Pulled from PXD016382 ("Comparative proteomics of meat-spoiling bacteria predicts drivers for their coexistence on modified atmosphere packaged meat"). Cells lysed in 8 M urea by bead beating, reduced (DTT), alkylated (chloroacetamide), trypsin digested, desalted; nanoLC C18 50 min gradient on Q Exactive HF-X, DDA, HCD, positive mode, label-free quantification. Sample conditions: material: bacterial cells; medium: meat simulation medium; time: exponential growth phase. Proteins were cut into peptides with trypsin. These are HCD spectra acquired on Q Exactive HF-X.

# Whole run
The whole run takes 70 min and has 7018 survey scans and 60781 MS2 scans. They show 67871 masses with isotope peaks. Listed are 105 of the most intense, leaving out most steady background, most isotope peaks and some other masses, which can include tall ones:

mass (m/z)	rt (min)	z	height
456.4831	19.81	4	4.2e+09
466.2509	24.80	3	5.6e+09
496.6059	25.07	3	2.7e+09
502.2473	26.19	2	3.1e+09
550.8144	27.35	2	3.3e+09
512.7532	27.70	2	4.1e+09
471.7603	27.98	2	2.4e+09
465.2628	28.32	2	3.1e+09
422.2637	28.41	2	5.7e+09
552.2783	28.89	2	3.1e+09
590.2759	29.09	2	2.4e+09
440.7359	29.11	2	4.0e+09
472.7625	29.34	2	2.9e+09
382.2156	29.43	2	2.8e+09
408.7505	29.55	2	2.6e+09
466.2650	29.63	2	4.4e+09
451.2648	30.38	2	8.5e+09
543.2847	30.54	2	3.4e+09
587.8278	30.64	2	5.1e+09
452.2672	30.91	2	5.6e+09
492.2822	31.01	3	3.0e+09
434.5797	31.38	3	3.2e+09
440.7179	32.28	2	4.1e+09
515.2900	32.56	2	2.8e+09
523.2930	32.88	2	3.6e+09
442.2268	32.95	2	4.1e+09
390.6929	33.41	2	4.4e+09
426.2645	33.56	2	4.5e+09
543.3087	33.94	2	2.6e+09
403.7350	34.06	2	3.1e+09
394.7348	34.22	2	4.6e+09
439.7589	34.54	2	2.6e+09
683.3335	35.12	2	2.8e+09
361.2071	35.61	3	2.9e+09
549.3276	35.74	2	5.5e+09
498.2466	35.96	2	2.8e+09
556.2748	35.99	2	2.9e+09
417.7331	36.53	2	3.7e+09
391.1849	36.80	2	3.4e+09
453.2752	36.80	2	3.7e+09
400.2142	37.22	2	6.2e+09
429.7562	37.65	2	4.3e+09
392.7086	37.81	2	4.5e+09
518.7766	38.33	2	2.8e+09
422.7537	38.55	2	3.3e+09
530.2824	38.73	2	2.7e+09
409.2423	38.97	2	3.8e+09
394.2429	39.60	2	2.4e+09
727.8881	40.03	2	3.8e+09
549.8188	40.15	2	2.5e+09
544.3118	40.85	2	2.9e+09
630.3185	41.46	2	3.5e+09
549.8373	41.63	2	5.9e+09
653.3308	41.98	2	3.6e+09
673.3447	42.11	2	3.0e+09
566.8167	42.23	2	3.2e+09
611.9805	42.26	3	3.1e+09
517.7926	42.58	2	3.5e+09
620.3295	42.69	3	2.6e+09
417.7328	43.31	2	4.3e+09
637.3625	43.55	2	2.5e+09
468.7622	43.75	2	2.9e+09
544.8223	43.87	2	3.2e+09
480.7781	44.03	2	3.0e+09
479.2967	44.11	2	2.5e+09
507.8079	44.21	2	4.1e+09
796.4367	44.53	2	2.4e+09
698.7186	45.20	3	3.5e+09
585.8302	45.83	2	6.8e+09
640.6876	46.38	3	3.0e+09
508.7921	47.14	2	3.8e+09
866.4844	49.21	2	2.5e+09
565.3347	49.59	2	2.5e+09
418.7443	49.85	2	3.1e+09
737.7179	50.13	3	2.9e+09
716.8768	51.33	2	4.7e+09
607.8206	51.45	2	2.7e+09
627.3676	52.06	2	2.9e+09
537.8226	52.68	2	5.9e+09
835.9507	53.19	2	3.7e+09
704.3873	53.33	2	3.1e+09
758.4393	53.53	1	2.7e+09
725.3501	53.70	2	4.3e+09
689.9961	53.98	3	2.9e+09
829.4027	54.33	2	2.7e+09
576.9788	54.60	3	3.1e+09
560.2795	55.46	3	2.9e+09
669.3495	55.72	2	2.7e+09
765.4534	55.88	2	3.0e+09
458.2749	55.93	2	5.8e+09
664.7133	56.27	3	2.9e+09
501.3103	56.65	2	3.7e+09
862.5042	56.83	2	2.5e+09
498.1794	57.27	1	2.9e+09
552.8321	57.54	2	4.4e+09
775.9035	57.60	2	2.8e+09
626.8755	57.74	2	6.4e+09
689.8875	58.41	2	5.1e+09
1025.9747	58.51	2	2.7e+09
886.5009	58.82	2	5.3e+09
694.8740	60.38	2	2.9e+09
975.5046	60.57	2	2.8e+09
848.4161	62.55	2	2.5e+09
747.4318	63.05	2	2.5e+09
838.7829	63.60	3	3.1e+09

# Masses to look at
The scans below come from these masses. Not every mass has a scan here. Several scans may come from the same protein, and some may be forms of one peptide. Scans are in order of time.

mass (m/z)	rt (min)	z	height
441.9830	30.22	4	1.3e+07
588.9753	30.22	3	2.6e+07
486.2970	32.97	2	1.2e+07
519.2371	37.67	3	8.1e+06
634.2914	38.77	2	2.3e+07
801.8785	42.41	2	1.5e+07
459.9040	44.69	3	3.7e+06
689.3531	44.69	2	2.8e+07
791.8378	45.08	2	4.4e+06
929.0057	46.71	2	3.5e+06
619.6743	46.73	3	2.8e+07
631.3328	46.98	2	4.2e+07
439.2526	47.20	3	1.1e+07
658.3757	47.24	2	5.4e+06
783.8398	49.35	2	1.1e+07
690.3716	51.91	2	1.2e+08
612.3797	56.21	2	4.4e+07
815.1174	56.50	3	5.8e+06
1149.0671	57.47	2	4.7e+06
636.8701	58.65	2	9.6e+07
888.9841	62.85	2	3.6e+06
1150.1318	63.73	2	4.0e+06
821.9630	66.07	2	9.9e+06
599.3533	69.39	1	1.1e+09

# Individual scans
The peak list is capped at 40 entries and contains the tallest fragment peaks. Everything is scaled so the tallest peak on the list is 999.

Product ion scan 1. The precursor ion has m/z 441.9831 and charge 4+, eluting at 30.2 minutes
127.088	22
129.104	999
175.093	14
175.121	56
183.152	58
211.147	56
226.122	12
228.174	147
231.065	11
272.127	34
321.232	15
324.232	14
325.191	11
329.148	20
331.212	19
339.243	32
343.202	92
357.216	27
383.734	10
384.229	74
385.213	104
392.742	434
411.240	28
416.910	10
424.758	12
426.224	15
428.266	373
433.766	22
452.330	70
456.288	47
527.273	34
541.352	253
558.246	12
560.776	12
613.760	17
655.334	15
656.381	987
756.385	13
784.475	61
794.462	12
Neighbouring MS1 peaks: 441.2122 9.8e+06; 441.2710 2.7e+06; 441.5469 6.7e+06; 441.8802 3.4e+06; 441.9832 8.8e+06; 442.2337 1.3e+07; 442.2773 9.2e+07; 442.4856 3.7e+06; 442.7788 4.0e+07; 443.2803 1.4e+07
Annotated peaks: y1 +R 175.121; y3 +NH 426.224; y4 +T 527.273; y5 +Q 655.334; y6 +T 756.385; y9^2+ +DDE 558.246; b3 +KPI 339.243; b4 +L 452.330; b3-18 321.232
Best match: KPILPTDDETQTNHR
P(correct): 90%

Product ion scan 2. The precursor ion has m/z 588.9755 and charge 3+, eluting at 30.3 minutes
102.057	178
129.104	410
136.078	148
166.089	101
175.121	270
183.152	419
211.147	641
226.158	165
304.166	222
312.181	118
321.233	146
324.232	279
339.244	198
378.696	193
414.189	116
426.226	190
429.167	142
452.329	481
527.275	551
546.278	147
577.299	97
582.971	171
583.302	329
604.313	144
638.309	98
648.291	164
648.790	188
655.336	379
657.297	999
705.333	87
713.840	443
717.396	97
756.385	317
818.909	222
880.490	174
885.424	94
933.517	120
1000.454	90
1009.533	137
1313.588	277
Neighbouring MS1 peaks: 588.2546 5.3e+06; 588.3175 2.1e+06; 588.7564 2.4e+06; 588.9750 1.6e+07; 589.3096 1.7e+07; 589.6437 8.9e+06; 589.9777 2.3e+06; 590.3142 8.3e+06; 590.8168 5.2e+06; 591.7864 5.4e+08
The same neutral mass as scan 1, at another charge and at about the same time. The peaks in common include scan 1's b3, b4, y1, y3, y4, y5 and y6.
Annotated peaks: y1 +R 175.121; y2 +H 312.181; y3 +N 426.226; y4 +T 527.275; y5 +Q 655.336; y6 +T 756.385; y6^2+ 378.696; y7 +E 885.424; y8 +D 1000.454; y11 +PTD 1313.588; y11^2+ 657.297; y12^2+ +L 713.840; y14^2+ +PI 818.909; y14^3+ 546.278; b2 +KP 226.158; b3 +I 339.244; b4 +L 452.329; b8 880.490; b9 +E 1009.533; y5-17 638.309; y11-18^2+ 648.291; y11-17^2+ 648.790; y12-17^2+ 705.333; b3-18 321.233; parent-18^3+ 582.971; parent-17^3+ 583.302; internal PI-28 183.152; internal PI 211.147; internal PIL 324.232; internal PTDD 429.167; imm. E 102.057
Best match: KPILPTDDETQTNHR
P(correct): 99%

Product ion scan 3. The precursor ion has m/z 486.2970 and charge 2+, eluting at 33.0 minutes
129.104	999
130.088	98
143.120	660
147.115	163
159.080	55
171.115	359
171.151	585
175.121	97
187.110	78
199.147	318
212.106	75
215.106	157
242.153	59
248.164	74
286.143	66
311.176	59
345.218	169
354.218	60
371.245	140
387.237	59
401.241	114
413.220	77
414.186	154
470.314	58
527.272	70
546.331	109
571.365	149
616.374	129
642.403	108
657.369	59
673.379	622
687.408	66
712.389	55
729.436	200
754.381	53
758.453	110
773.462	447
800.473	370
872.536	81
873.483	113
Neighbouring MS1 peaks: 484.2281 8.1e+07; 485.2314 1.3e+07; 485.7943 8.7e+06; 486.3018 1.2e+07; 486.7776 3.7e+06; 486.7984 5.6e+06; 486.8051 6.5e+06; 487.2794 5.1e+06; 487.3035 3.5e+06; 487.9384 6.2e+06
Annotated peaks: y1 +R 175.121; y3 +PV 371.245; y4 +V 470.314; y5 +T 571.365; y6 +A 642.403; y7 +S 729.436; y8 +A 800.473; b2 +AV 171.115; b3 +A 242.153; y3-17 354.218; b4-18 311.176; a2 143.120
Best match: AVASATVPVR picked at isotope +1
P(correct): 90%
Could also be: GLKPNMAIK 5%
Different peptides fit this precursor.

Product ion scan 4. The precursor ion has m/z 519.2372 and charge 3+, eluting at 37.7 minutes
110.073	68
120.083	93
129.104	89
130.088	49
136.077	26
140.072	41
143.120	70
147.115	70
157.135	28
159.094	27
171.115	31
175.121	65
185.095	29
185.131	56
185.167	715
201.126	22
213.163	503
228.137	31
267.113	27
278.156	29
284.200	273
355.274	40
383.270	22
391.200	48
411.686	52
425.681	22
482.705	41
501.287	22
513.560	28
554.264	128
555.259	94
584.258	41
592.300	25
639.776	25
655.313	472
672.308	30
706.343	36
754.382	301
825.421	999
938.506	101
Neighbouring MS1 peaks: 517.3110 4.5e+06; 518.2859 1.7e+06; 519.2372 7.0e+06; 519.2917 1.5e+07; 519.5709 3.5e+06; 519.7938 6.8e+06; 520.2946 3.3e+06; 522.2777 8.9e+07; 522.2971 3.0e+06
Annotated peaks: y1 +K 147.115; y2 +M 278.156; y4 +WQ 592.300; y5 +N 706.343; y8^2+ +HEH 555.259; y10^2+ +SF 672.308; b5 584.258; b7^2+ +EH 425.681; b8^2+ +N 482.705; b10^2+ +WQ 639.776; y1-18 129.104; y1-17 130.088; a2 185.095; parent-17^3+ 513.560; imm. H 110.073; imm. F 120.083; imm. W 159.094
Best match: [-17.0265]-QTSFHEHNWQMK
P(correct): 90%

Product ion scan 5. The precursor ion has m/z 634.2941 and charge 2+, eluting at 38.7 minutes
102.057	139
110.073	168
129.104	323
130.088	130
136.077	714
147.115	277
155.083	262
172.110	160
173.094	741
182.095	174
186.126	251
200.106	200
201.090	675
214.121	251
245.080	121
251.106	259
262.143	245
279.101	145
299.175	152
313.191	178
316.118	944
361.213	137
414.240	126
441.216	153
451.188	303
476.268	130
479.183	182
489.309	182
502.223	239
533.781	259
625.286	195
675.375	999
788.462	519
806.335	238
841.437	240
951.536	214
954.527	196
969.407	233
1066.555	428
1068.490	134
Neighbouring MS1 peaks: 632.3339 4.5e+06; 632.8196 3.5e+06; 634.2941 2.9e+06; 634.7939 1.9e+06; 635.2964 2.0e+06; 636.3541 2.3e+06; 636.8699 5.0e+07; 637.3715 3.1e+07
Annotated peaks: y4 441.216; y7 +SDY 806.335; y8 +Y 969.407; b2 +QA 200.106; b3 +V 299.175; b2-18 182.095; b9-18^2+ 502.223; a2 172.110; parent-18^2+ 625.286; imm. H 110.073; imm. Y 136.077
Best match: QAVYSDYHGID
P(correct): 90%

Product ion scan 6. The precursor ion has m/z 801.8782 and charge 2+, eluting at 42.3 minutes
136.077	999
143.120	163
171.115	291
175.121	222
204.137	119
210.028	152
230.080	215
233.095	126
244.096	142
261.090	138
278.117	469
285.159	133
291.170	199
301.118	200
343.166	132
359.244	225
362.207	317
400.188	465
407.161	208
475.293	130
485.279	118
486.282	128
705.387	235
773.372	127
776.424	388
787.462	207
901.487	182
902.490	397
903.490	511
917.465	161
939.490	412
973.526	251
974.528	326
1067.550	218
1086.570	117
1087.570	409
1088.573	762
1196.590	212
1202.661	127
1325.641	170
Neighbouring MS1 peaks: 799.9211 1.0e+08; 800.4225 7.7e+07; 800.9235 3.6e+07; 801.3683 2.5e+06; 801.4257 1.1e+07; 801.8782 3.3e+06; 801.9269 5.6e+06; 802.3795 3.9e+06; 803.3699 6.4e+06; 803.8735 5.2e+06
Annotated peaks: y2 +GK 204.137; y3 +S 291.170; y4 +A 362.207; y5 +I 475.293; y7 +TE 705.387; y8 +A 776.424; y9 +Y 939.490; y10 +Q 1067.550; y11 +E 1196.590; y12 +E 1325.641; b2 +YN 278.117; b3 +E 407.161; b2-17 261.090; internal NE 244.096; imm. Y 136.077
Best match: YNEEQYATEIASGK
P(correct): 99%

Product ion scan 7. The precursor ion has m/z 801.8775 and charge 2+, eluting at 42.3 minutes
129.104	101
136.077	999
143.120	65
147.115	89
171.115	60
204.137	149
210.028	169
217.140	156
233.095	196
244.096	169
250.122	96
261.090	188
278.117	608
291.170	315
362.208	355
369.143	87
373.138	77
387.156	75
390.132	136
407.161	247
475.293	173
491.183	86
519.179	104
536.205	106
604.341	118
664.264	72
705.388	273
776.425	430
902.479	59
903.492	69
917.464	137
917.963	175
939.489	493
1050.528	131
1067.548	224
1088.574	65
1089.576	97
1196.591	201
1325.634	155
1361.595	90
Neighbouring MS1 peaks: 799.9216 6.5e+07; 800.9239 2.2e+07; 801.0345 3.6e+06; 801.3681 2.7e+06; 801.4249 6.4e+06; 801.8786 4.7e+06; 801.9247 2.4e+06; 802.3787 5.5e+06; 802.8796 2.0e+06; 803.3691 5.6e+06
Same precursor as scan 6 and at about the same time. The peaks in common include scan 6's y4, y5, y7, y8, y9, y10, y11 and y12.
Annotated peaks: y1 +K 147.115; y2 +G 204.137; y3 +S 291.170; y4 +A 362.208; y5 +I 475.293; y6 +E 604.341; y7 +T 705.388; y8 +A 776.425; y9 +Y 939.489; y10 +Q 1067.548; y11 +E 1196.591; y12 +E 1325.634; b2 +YN 278.117; b3 +E 407.161; b4 +E 536.205; b5 +Q 664.264; y1-18 129.104; y10-17 1050.528; b2-17 261.090; b3-17 390.132; b4-17 519.179; a2 250.122; internal NE 244.096; internal EEQ-18 369.143; internal NEE 373.138; internal EEQ 387.156; imm. Y 136.077
Best match: YNEEQYATEIASGK
P(correct): 99%

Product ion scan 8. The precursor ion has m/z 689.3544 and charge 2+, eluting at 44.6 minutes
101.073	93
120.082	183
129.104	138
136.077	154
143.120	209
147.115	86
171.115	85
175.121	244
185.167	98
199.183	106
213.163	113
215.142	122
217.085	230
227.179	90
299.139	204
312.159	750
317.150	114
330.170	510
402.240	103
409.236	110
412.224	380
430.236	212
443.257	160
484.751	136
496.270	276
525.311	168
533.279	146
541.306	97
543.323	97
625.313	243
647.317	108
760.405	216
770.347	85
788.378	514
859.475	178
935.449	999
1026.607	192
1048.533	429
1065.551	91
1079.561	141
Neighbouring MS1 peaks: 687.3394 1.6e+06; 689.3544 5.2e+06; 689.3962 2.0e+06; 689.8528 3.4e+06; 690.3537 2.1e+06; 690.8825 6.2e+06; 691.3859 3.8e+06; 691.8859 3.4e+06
Annotated peaks: y1 +R 175.121; y3 +PH 409.236; y4 +S 496.270; y5 +E 625.313; y6 +Y 788.378; y7 +F 935.449; y8 +I 1048.533; b2 +DT 217.085; b3 +I 330.170; b4 +I 443.257; b3-18 312.159; internal II-28 199.183; internal TI 215.142; internal II 227.179; imm. F 120.082; imm. Y 136.077
Best match: DTIIFYESPHR
P(correct): 99%

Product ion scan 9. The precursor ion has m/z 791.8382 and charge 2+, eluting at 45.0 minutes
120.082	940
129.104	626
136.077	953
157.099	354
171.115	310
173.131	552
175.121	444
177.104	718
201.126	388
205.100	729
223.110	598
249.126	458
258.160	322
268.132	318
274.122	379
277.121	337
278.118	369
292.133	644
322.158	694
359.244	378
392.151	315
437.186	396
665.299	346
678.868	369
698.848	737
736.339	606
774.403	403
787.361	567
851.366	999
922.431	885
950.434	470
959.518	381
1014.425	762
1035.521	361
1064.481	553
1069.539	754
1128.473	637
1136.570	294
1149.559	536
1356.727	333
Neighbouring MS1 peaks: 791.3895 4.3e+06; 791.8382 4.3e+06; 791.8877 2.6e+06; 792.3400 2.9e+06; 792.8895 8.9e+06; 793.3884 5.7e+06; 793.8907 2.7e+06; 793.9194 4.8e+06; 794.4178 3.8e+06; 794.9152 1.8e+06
Annotated peaks: y1 +R 175.121; y2 +M[+15.9949] 322.158; y3 +D 437.186; y5 +DL 665.299; y6 +A 736.339; y7 +D 851.366; y8 +Y 1014.425; y9 +N 1128.473; b2 +GF 205.100; b3 +S 292.133; y2-64 258.160; y8-64 950.434; y9-64 1064.481; b3-18 274.122; a2 177.104; internal YN 278.118; imm. F 120.082; imm. Y 136.077
Best match: GFSYNYDADLDM[+15.9949]R
P(correct): 99%

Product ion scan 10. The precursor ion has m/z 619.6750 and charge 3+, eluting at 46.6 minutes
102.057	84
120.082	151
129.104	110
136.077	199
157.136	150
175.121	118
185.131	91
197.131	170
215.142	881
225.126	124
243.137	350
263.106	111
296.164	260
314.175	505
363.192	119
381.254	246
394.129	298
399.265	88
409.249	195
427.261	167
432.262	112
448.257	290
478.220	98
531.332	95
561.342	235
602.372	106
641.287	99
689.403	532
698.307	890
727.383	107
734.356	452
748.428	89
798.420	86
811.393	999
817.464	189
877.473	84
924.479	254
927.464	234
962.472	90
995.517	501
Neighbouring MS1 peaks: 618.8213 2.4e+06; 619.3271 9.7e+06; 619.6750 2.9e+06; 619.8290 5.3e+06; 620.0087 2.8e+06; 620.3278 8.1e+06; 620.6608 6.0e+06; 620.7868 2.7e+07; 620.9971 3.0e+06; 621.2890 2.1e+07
Annotated peaks: y1 +R 175.121; y4 +SSV 448.257; y5 +L 561.342; y6 +Q 689.403; y7 +Q 817.464; b6 727.383; b7 +A 798.420; b8 +E 927.464; imm. E 102.057
Best match: KNNEQLAELQQLSSVR
P(correct): 99%
Probable second peptide in the scan: EIAIIGYDSEK, 2+, precursor 619.33. Ions: b2 243.137; b3 314.175; y3 363.192; b4 427.261; y4 478.220; y5 641.287; y6 698.307; y7 811.393; y8 924.479; y9 995.517

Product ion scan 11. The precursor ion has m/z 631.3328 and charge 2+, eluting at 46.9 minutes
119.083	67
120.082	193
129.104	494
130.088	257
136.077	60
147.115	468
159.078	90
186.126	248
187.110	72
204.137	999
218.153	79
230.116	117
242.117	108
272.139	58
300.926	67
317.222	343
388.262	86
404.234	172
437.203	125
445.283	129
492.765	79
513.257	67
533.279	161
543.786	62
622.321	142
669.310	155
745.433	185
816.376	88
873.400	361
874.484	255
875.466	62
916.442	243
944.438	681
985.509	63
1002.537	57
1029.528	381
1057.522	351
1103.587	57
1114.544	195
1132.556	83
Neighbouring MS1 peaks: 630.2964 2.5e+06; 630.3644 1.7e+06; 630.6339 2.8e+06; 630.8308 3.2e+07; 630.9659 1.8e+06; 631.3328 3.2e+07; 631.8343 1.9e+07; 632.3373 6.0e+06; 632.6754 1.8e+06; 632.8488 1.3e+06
Annotated peaks: y1 +K 147.115; y2 +A 218.153; y3 +W 404.234; y4 +E 533.279; y6 +LV 745.433; y7 +E 874.484; y8 +Q 1002.537; y9 +T 1103.587; b2 +GT 159.078; y1-18 129.104; y1-17 130.088; y8-17 985.509; y8-18^2+ 492.765; y9-17^2+ 543.786; b3-18 242.117; parent-18^2+ 622.321
Best match: GTTQELVEWAK
P(correct): 99%
Probable second peptide in the scan: RDFSYFGALGK, 2+, precursor 630.83. Ions: y2 204.137; b2 272.139; y3 317.222; y4 388.262; y5 445.283; b5 669.310; b6 816.376; b7 873.400; b8 944.438; b9 1057.522; b10 1114.544

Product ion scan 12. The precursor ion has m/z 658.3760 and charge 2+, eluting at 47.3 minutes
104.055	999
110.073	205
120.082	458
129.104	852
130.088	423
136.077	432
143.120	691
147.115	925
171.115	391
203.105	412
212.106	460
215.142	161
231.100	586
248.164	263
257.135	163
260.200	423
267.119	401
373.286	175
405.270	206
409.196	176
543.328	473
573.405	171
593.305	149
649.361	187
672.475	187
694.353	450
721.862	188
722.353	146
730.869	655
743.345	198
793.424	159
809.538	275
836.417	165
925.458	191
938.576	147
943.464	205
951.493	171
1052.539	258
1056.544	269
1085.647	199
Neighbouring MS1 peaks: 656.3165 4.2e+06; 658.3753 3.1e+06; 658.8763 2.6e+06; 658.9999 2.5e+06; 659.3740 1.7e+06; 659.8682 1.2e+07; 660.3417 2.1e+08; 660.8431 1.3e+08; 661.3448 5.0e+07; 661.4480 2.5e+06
Annotated peaks: y1 +K 147.115; y2 +L 260.200; y3 +L 373.286; y5 +TV 573.405; y6 +V 672.475; y7 +H 809.538; y7^2+ 405.270; y8 +E 938.576; y9 +F 1085.647; y9^2+ 543.328; b2 +TE 231.100; b6 743.345; b8 +TV 943.464; b9 +L 1056.544; y1-18 129.104; y1-17 130.088; b8-18 925.458; a2 203.105; imm. H 110.073; imm. F 120.082
Best match: TEFEHVTVLLK
P(correct): 99%

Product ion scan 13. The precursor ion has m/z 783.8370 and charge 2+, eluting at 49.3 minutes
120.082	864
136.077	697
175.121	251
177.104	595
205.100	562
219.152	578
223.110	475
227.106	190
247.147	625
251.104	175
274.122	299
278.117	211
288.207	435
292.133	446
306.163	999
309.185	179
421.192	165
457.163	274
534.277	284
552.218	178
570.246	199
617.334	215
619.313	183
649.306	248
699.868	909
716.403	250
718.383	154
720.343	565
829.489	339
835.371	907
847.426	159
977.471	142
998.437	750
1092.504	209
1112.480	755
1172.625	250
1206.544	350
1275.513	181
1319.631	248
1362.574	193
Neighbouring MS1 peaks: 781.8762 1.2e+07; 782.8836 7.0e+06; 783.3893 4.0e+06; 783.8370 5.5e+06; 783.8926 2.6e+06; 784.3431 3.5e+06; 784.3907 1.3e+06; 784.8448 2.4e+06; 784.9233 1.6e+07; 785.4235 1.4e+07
Compared with scan 9, this peptide measures about 16.00 Da lighter. Recurring here: scan 9's b2, b3 and y1. Moved by the same mass: that scan's y2 to 306.163, y3 to 421.192, y5 to 649.306, y6 to 720.343, y7 to 835.371.
Annotated peaks: y1 +R 175.121; y2 +M 306.163; y3 +D 421.192; y4 +L 534.277; y5 +D 649.306; y6 +A 720.343; y7 +D 835.371; y8 +Y 998.437; y9 +N 1112.480; y11 +SY 1362.574; b2 +GF 205.100; b3 +S 292.133; b3-18 274.122; b5-17 552.218; a2 177.104; internal SY-28 223.110; internal SY 251.104; internal YN 278.117; imm. F 120.082; imm. Y 136.077
Best match: GFSYNYDADLDMR
P(correct): 99%

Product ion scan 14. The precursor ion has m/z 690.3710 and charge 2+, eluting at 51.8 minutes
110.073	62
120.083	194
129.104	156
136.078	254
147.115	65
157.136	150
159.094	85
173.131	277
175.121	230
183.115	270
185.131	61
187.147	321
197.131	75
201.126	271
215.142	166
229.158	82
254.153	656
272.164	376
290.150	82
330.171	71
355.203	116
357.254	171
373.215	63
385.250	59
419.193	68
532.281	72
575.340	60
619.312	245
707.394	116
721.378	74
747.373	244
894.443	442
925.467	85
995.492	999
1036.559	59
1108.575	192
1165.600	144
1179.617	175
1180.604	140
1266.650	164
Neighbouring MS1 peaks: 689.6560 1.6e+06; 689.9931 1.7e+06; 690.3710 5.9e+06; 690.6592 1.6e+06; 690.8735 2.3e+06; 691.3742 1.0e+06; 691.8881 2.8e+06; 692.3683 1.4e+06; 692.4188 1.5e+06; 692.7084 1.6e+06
Annotated peaks: y1 +R 175.121; y2 +D 290.150; y3 +E 419.193; y4 +L 532.281; y5 +S 619.312; y6 +Q 747.373; y7 +F 894.443; y8 +T 995.492; y9 +I 1108.575; y10 +A 1179.617; y11 +S 1266.650; b2 +IS 201.126; b3 +A 272.164; b4 +I 385.250; b2-18 183.115; b3-18 254.153; a2 173.131; a4 357.254; internal AI-28 157.136; internal AI 185.131; internal IT-28 187.147; internal IT-18 197.131; internal IT 215.142; internal SLE 330.171; internal SAIT 373.215; imm. F 120.083
Best match: ISAITFQSLEDR
P(correct): 99%

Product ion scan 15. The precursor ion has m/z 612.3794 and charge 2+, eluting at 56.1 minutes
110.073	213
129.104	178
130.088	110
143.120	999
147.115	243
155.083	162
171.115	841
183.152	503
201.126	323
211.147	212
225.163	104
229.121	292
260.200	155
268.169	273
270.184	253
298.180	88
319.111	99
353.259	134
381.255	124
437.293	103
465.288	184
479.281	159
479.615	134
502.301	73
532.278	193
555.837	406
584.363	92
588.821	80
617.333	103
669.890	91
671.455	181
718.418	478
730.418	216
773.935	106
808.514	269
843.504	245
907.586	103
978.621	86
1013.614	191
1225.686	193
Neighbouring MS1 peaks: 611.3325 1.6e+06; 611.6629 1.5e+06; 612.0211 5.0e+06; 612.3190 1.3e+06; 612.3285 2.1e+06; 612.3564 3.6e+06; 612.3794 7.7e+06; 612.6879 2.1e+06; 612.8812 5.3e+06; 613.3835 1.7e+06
Annotated peaks: y1 +K 147.115; y5 502.301; y6 +D 617.333; y7 +L 730.418; y8 +I 843.504; y10 +GI 1013.614; y11^2+ +P 555.837; b2 +IP 211.147; b3 +G 268.169; b4 +I 381.255; y1-18 129.104; y1-17 130.088; a2 183.152; a4 353.259
Best match: IPGIILDLQGGK
P(correct): 99%

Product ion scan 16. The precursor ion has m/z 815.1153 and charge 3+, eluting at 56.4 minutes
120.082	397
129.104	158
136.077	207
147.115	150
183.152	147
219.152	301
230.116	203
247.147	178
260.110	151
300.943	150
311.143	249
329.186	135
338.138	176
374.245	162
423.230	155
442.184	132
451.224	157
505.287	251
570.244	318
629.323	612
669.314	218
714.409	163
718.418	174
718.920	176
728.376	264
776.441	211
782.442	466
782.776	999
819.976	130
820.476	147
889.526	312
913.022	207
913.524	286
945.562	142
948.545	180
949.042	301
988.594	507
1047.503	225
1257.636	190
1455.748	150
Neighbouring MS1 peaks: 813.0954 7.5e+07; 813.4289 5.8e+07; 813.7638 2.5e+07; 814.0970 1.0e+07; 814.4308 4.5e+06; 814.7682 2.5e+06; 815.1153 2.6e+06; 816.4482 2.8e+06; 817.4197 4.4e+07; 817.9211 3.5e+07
Annotated peaks: y9 1047.503; y11 +PI 1257.636; y11^2+ 629.323; y13 +PT 1455.748; y13^2+ 728.376; b7 776.441; b8 +L 889.526; b9 +V 988.594; b14-17^2+ 718.920; imm. F 120.082
Best match: KQTGTLFLVPTPIGNLQDM[+15.9949]TPR
P(correct): 60%

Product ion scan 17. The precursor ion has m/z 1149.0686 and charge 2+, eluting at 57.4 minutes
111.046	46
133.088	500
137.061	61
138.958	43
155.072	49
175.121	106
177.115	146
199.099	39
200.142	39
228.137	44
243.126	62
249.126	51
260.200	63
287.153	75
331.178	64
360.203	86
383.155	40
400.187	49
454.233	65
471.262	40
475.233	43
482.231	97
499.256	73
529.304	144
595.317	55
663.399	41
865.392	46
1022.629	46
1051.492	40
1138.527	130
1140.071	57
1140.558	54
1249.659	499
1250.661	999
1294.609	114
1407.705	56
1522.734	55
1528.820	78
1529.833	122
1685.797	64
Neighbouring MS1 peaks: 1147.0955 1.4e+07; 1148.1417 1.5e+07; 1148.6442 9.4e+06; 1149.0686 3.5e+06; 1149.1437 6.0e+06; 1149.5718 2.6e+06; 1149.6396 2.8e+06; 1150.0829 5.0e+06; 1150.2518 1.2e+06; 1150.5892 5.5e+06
Annotated peaks: y1 +R 175.121; y3 +GQ 360.203; y4 +D 475.233; y7 +QFD 865.392; y9 +SV 1051.492; y10 +S 1138.527; y12 +GV 1294.609; y13 +L 1407.705; y14 +D 1522.734; y15 +Y 1685.797; b2 +QV 228.137; b4 +DG 400.187; b5 +V 499.256; b5-17 482.231; b6-17 595.317; a2 200.142; a5 471.262; parent-18^2+ 1140.071; parent-17^2+ 1140.558
Best match: QVDGVIYDLGVSSVQFDDGQR
P(correct): 50%
Could also be: QVDGVLYDLGVSSVQFDDGQR 50%
The I/L forms fit the peaks equally well.

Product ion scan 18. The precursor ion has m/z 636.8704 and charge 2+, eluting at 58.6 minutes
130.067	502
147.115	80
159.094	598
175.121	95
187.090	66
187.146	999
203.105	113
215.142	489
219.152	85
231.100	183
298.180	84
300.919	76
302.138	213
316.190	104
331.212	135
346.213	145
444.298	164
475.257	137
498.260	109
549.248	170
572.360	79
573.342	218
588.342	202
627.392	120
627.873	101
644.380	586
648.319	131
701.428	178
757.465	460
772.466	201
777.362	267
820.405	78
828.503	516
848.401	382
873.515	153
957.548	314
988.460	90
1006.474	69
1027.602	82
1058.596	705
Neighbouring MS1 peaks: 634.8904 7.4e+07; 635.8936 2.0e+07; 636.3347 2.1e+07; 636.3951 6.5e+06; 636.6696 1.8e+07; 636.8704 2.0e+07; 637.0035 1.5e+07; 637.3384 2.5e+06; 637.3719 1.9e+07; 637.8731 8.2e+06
Annotated peaks: y1 +R 175.121; y3 +GV 331.212; y4 +L 444.298; y5 +E 573.342; y6 +A 644.380; y7 +L 757.465; y8 +A 828.503; y9 +E 957.548; y10 +T 1058.596; b2 +TL 215.142; b3 +T 316.190; b3-18 298.180; b5-18 498.260; a2 187.146; internal TE-28 203.105; internal TE 231.100; internal TEA 302.138
Best match: TLTEALAELGVR
P(correct): 99%
Probable second peptide in the scan: RDNYVEAWTALIEAQK, 3+, precursor 636.33. Ions: y1 147.115; y3 346.213; y4 475.257; b4 549.248; y5 588.342; b5 648.319; y6 701.428; y7 772.466; b6 777.362; b7 848.401; y8 873.515

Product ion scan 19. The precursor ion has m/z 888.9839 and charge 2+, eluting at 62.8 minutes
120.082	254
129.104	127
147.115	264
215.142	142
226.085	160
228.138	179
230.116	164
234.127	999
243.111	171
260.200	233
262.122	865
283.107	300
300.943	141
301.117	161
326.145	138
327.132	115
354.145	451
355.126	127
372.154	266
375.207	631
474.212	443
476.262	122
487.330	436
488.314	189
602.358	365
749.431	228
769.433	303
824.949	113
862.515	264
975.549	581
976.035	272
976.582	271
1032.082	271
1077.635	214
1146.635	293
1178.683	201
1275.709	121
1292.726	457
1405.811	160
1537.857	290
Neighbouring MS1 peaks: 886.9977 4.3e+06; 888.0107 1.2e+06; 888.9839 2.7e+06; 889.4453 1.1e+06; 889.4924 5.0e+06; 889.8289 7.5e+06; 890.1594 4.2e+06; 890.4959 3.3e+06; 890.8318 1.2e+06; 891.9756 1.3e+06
Annotated peaks: y1 +K 147.115; y2 +I 260.200; y4 +DI 488.314; y8 976.582; y9 +T 1077.635; y10 +T 1178.683; y11 +N 1292.726; y12 +I 1405.811; b3 +ENG 301.117; b4 +A 372.154; y1-18 129.104; y11-17 1275.709; b2-18 226.085; b3-18 283.107; b4-18 354.145; b4-17 355.126; internal NGA 243.111; imm. F 120.082
Best match: ENGAINTTFELVDIIK
P(correct): 99%

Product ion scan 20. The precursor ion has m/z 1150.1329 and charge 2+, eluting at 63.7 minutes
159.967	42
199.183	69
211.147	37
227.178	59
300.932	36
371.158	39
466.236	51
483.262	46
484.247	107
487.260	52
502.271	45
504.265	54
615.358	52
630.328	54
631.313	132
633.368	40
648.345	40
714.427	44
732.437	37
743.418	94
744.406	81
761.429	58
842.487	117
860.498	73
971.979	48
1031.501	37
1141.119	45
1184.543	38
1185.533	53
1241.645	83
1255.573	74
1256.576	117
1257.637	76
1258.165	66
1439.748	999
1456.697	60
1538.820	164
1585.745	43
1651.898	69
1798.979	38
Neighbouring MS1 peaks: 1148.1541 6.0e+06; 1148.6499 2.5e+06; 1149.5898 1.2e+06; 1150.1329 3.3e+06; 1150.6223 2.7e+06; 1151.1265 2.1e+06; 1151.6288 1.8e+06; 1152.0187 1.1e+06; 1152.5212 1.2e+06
Annotated peaks: y4 504.265; y9 1031.501; y11 +PI 1241.645; y13 +PT 1439.748; y14 +V 1538.820; y15 +L 1651.898; y16 +F 1798.979; b6 648.345; b7 +L 761.429; b8 +V 860.498; b4-17 371.158; b5-18 483.262; b5-17 484.247; b6-18 630.328; b6-17 631.313; b7-18 743.418; b7-17 744.406; b8-18 842.487; parent-18^2+ 1141.119; internal PI 211.147
Best match: QTGTLFLVPTPIGNLQDMTPR
P(correct): 90%

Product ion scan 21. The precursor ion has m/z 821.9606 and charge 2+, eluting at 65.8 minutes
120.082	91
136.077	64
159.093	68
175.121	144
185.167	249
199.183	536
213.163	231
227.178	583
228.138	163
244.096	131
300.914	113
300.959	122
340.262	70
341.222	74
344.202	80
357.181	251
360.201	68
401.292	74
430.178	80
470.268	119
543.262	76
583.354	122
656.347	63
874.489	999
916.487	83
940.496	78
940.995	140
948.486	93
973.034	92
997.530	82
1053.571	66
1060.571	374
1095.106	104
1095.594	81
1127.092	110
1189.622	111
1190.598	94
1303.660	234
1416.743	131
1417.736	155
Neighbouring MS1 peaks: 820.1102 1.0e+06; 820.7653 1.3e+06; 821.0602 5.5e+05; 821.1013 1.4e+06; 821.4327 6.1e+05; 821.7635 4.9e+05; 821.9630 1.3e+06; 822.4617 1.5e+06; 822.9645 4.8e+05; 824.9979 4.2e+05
Annotated peaks: y1 +R 175.121; y3 +IL 401.292; y7 874.489; y8 +W 1060.571; y9 +E 1189.622; y10 +N 1303.660; y11 +I 1416.743; b2 +II 227.178; b3 +I 340.262; b5 +NE 583.354; a2 199.183; internal IN 228.138; internal NE 244.096; internal IIN 341.222; internal INE 357.181; internal NEW 430.178; internal IINE 470.268; internal INEW 543.262; imm. F 120.082; imm. W 159.093; y11 13C 1417.736
Best match: IIINEWPFNDILR
P(correct): 99%

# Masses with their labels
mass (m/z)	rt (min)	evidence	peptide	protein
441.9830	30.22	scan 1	KPILPTDDETQTNHR	rsmH
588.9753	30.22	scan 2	KPILPTDDETQTNHR	rsmH
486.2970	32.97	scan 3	AVASATVPVR picked at isotope +1	-
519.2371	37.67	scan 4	[-17.0265]-QTSFHEHNWQMK	rsmI
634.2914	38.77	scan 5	QAVYSDYHGID	rsmI
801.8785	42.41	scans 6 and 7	YNEEQYATEIASGK	rsmH
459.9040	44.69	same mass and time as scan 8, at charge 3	DTIIFYESPHR	rsmI
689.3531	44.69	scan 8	DTIIFYESPHR	rsmI
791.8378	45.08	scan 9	GFSYNYDADLDM[+15.9949]R	rsmH
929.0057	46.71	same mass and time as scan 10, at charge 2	KNNEQLAELQQLSSVR	rsmI
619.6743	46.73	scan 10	KNNEQLAELQQLSSVR	rsmI
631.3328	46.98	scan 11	GTTQELVEWAK	rsmI
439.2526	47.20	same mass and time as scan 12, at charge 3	TEFEHVTVLLK	rsmH
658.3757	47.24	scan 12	TEFEHVTVLLK	rsmH
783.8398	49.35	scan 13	GFSYNYDADLDMR	rsmH
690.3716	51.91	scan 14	ISAITFQSLEDR	rsmH
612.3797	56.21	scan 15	IPGIILDLQGGK	rsmI
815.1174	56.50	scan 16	KQTGTLFLVPTPIGNLQDM[+15.9949]TPR (uncertain)	rsmI, if the peptide is right
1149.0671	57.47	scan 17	QVDGVIYDLGVSSVQFDDGQR (I or L uncertain)	rsmH
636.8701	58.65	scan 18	TLTEALAELGVR	rsmH
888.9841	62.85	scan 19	ENGAINTTFELVDIIK	rsmH
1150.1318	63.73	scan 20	QTGTLFLVPTPIGNLQDMTPR	rsmI
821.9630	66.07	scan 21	IIINEWPFNDILR	rsmH
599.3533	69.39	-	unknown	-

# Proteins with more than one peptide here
- Scans 1, 2, 6, 7, 9, 12, 13, 14, 17, 18, 19 and 21: 9 peptides of Ribosomal RNA small subunit methyltransferase H (rsmH, A0AB35FYY2). These scans cover residues 2-12, 61-74, 84-129, 140-152, 175-190, 240-251 and 287-301 of its 313 residues.
- Scans 4, 5, 8, 10, 11, 15 and 20: 7 peptides of Ribosomal RNA small subunit methyltransferase I (rsmI, A0AB35G1K7). These scans cover residues 11-31, 63-86, 149-175, 209-219 and 281-291 of its 291 residues. Scan 16 may belong here too.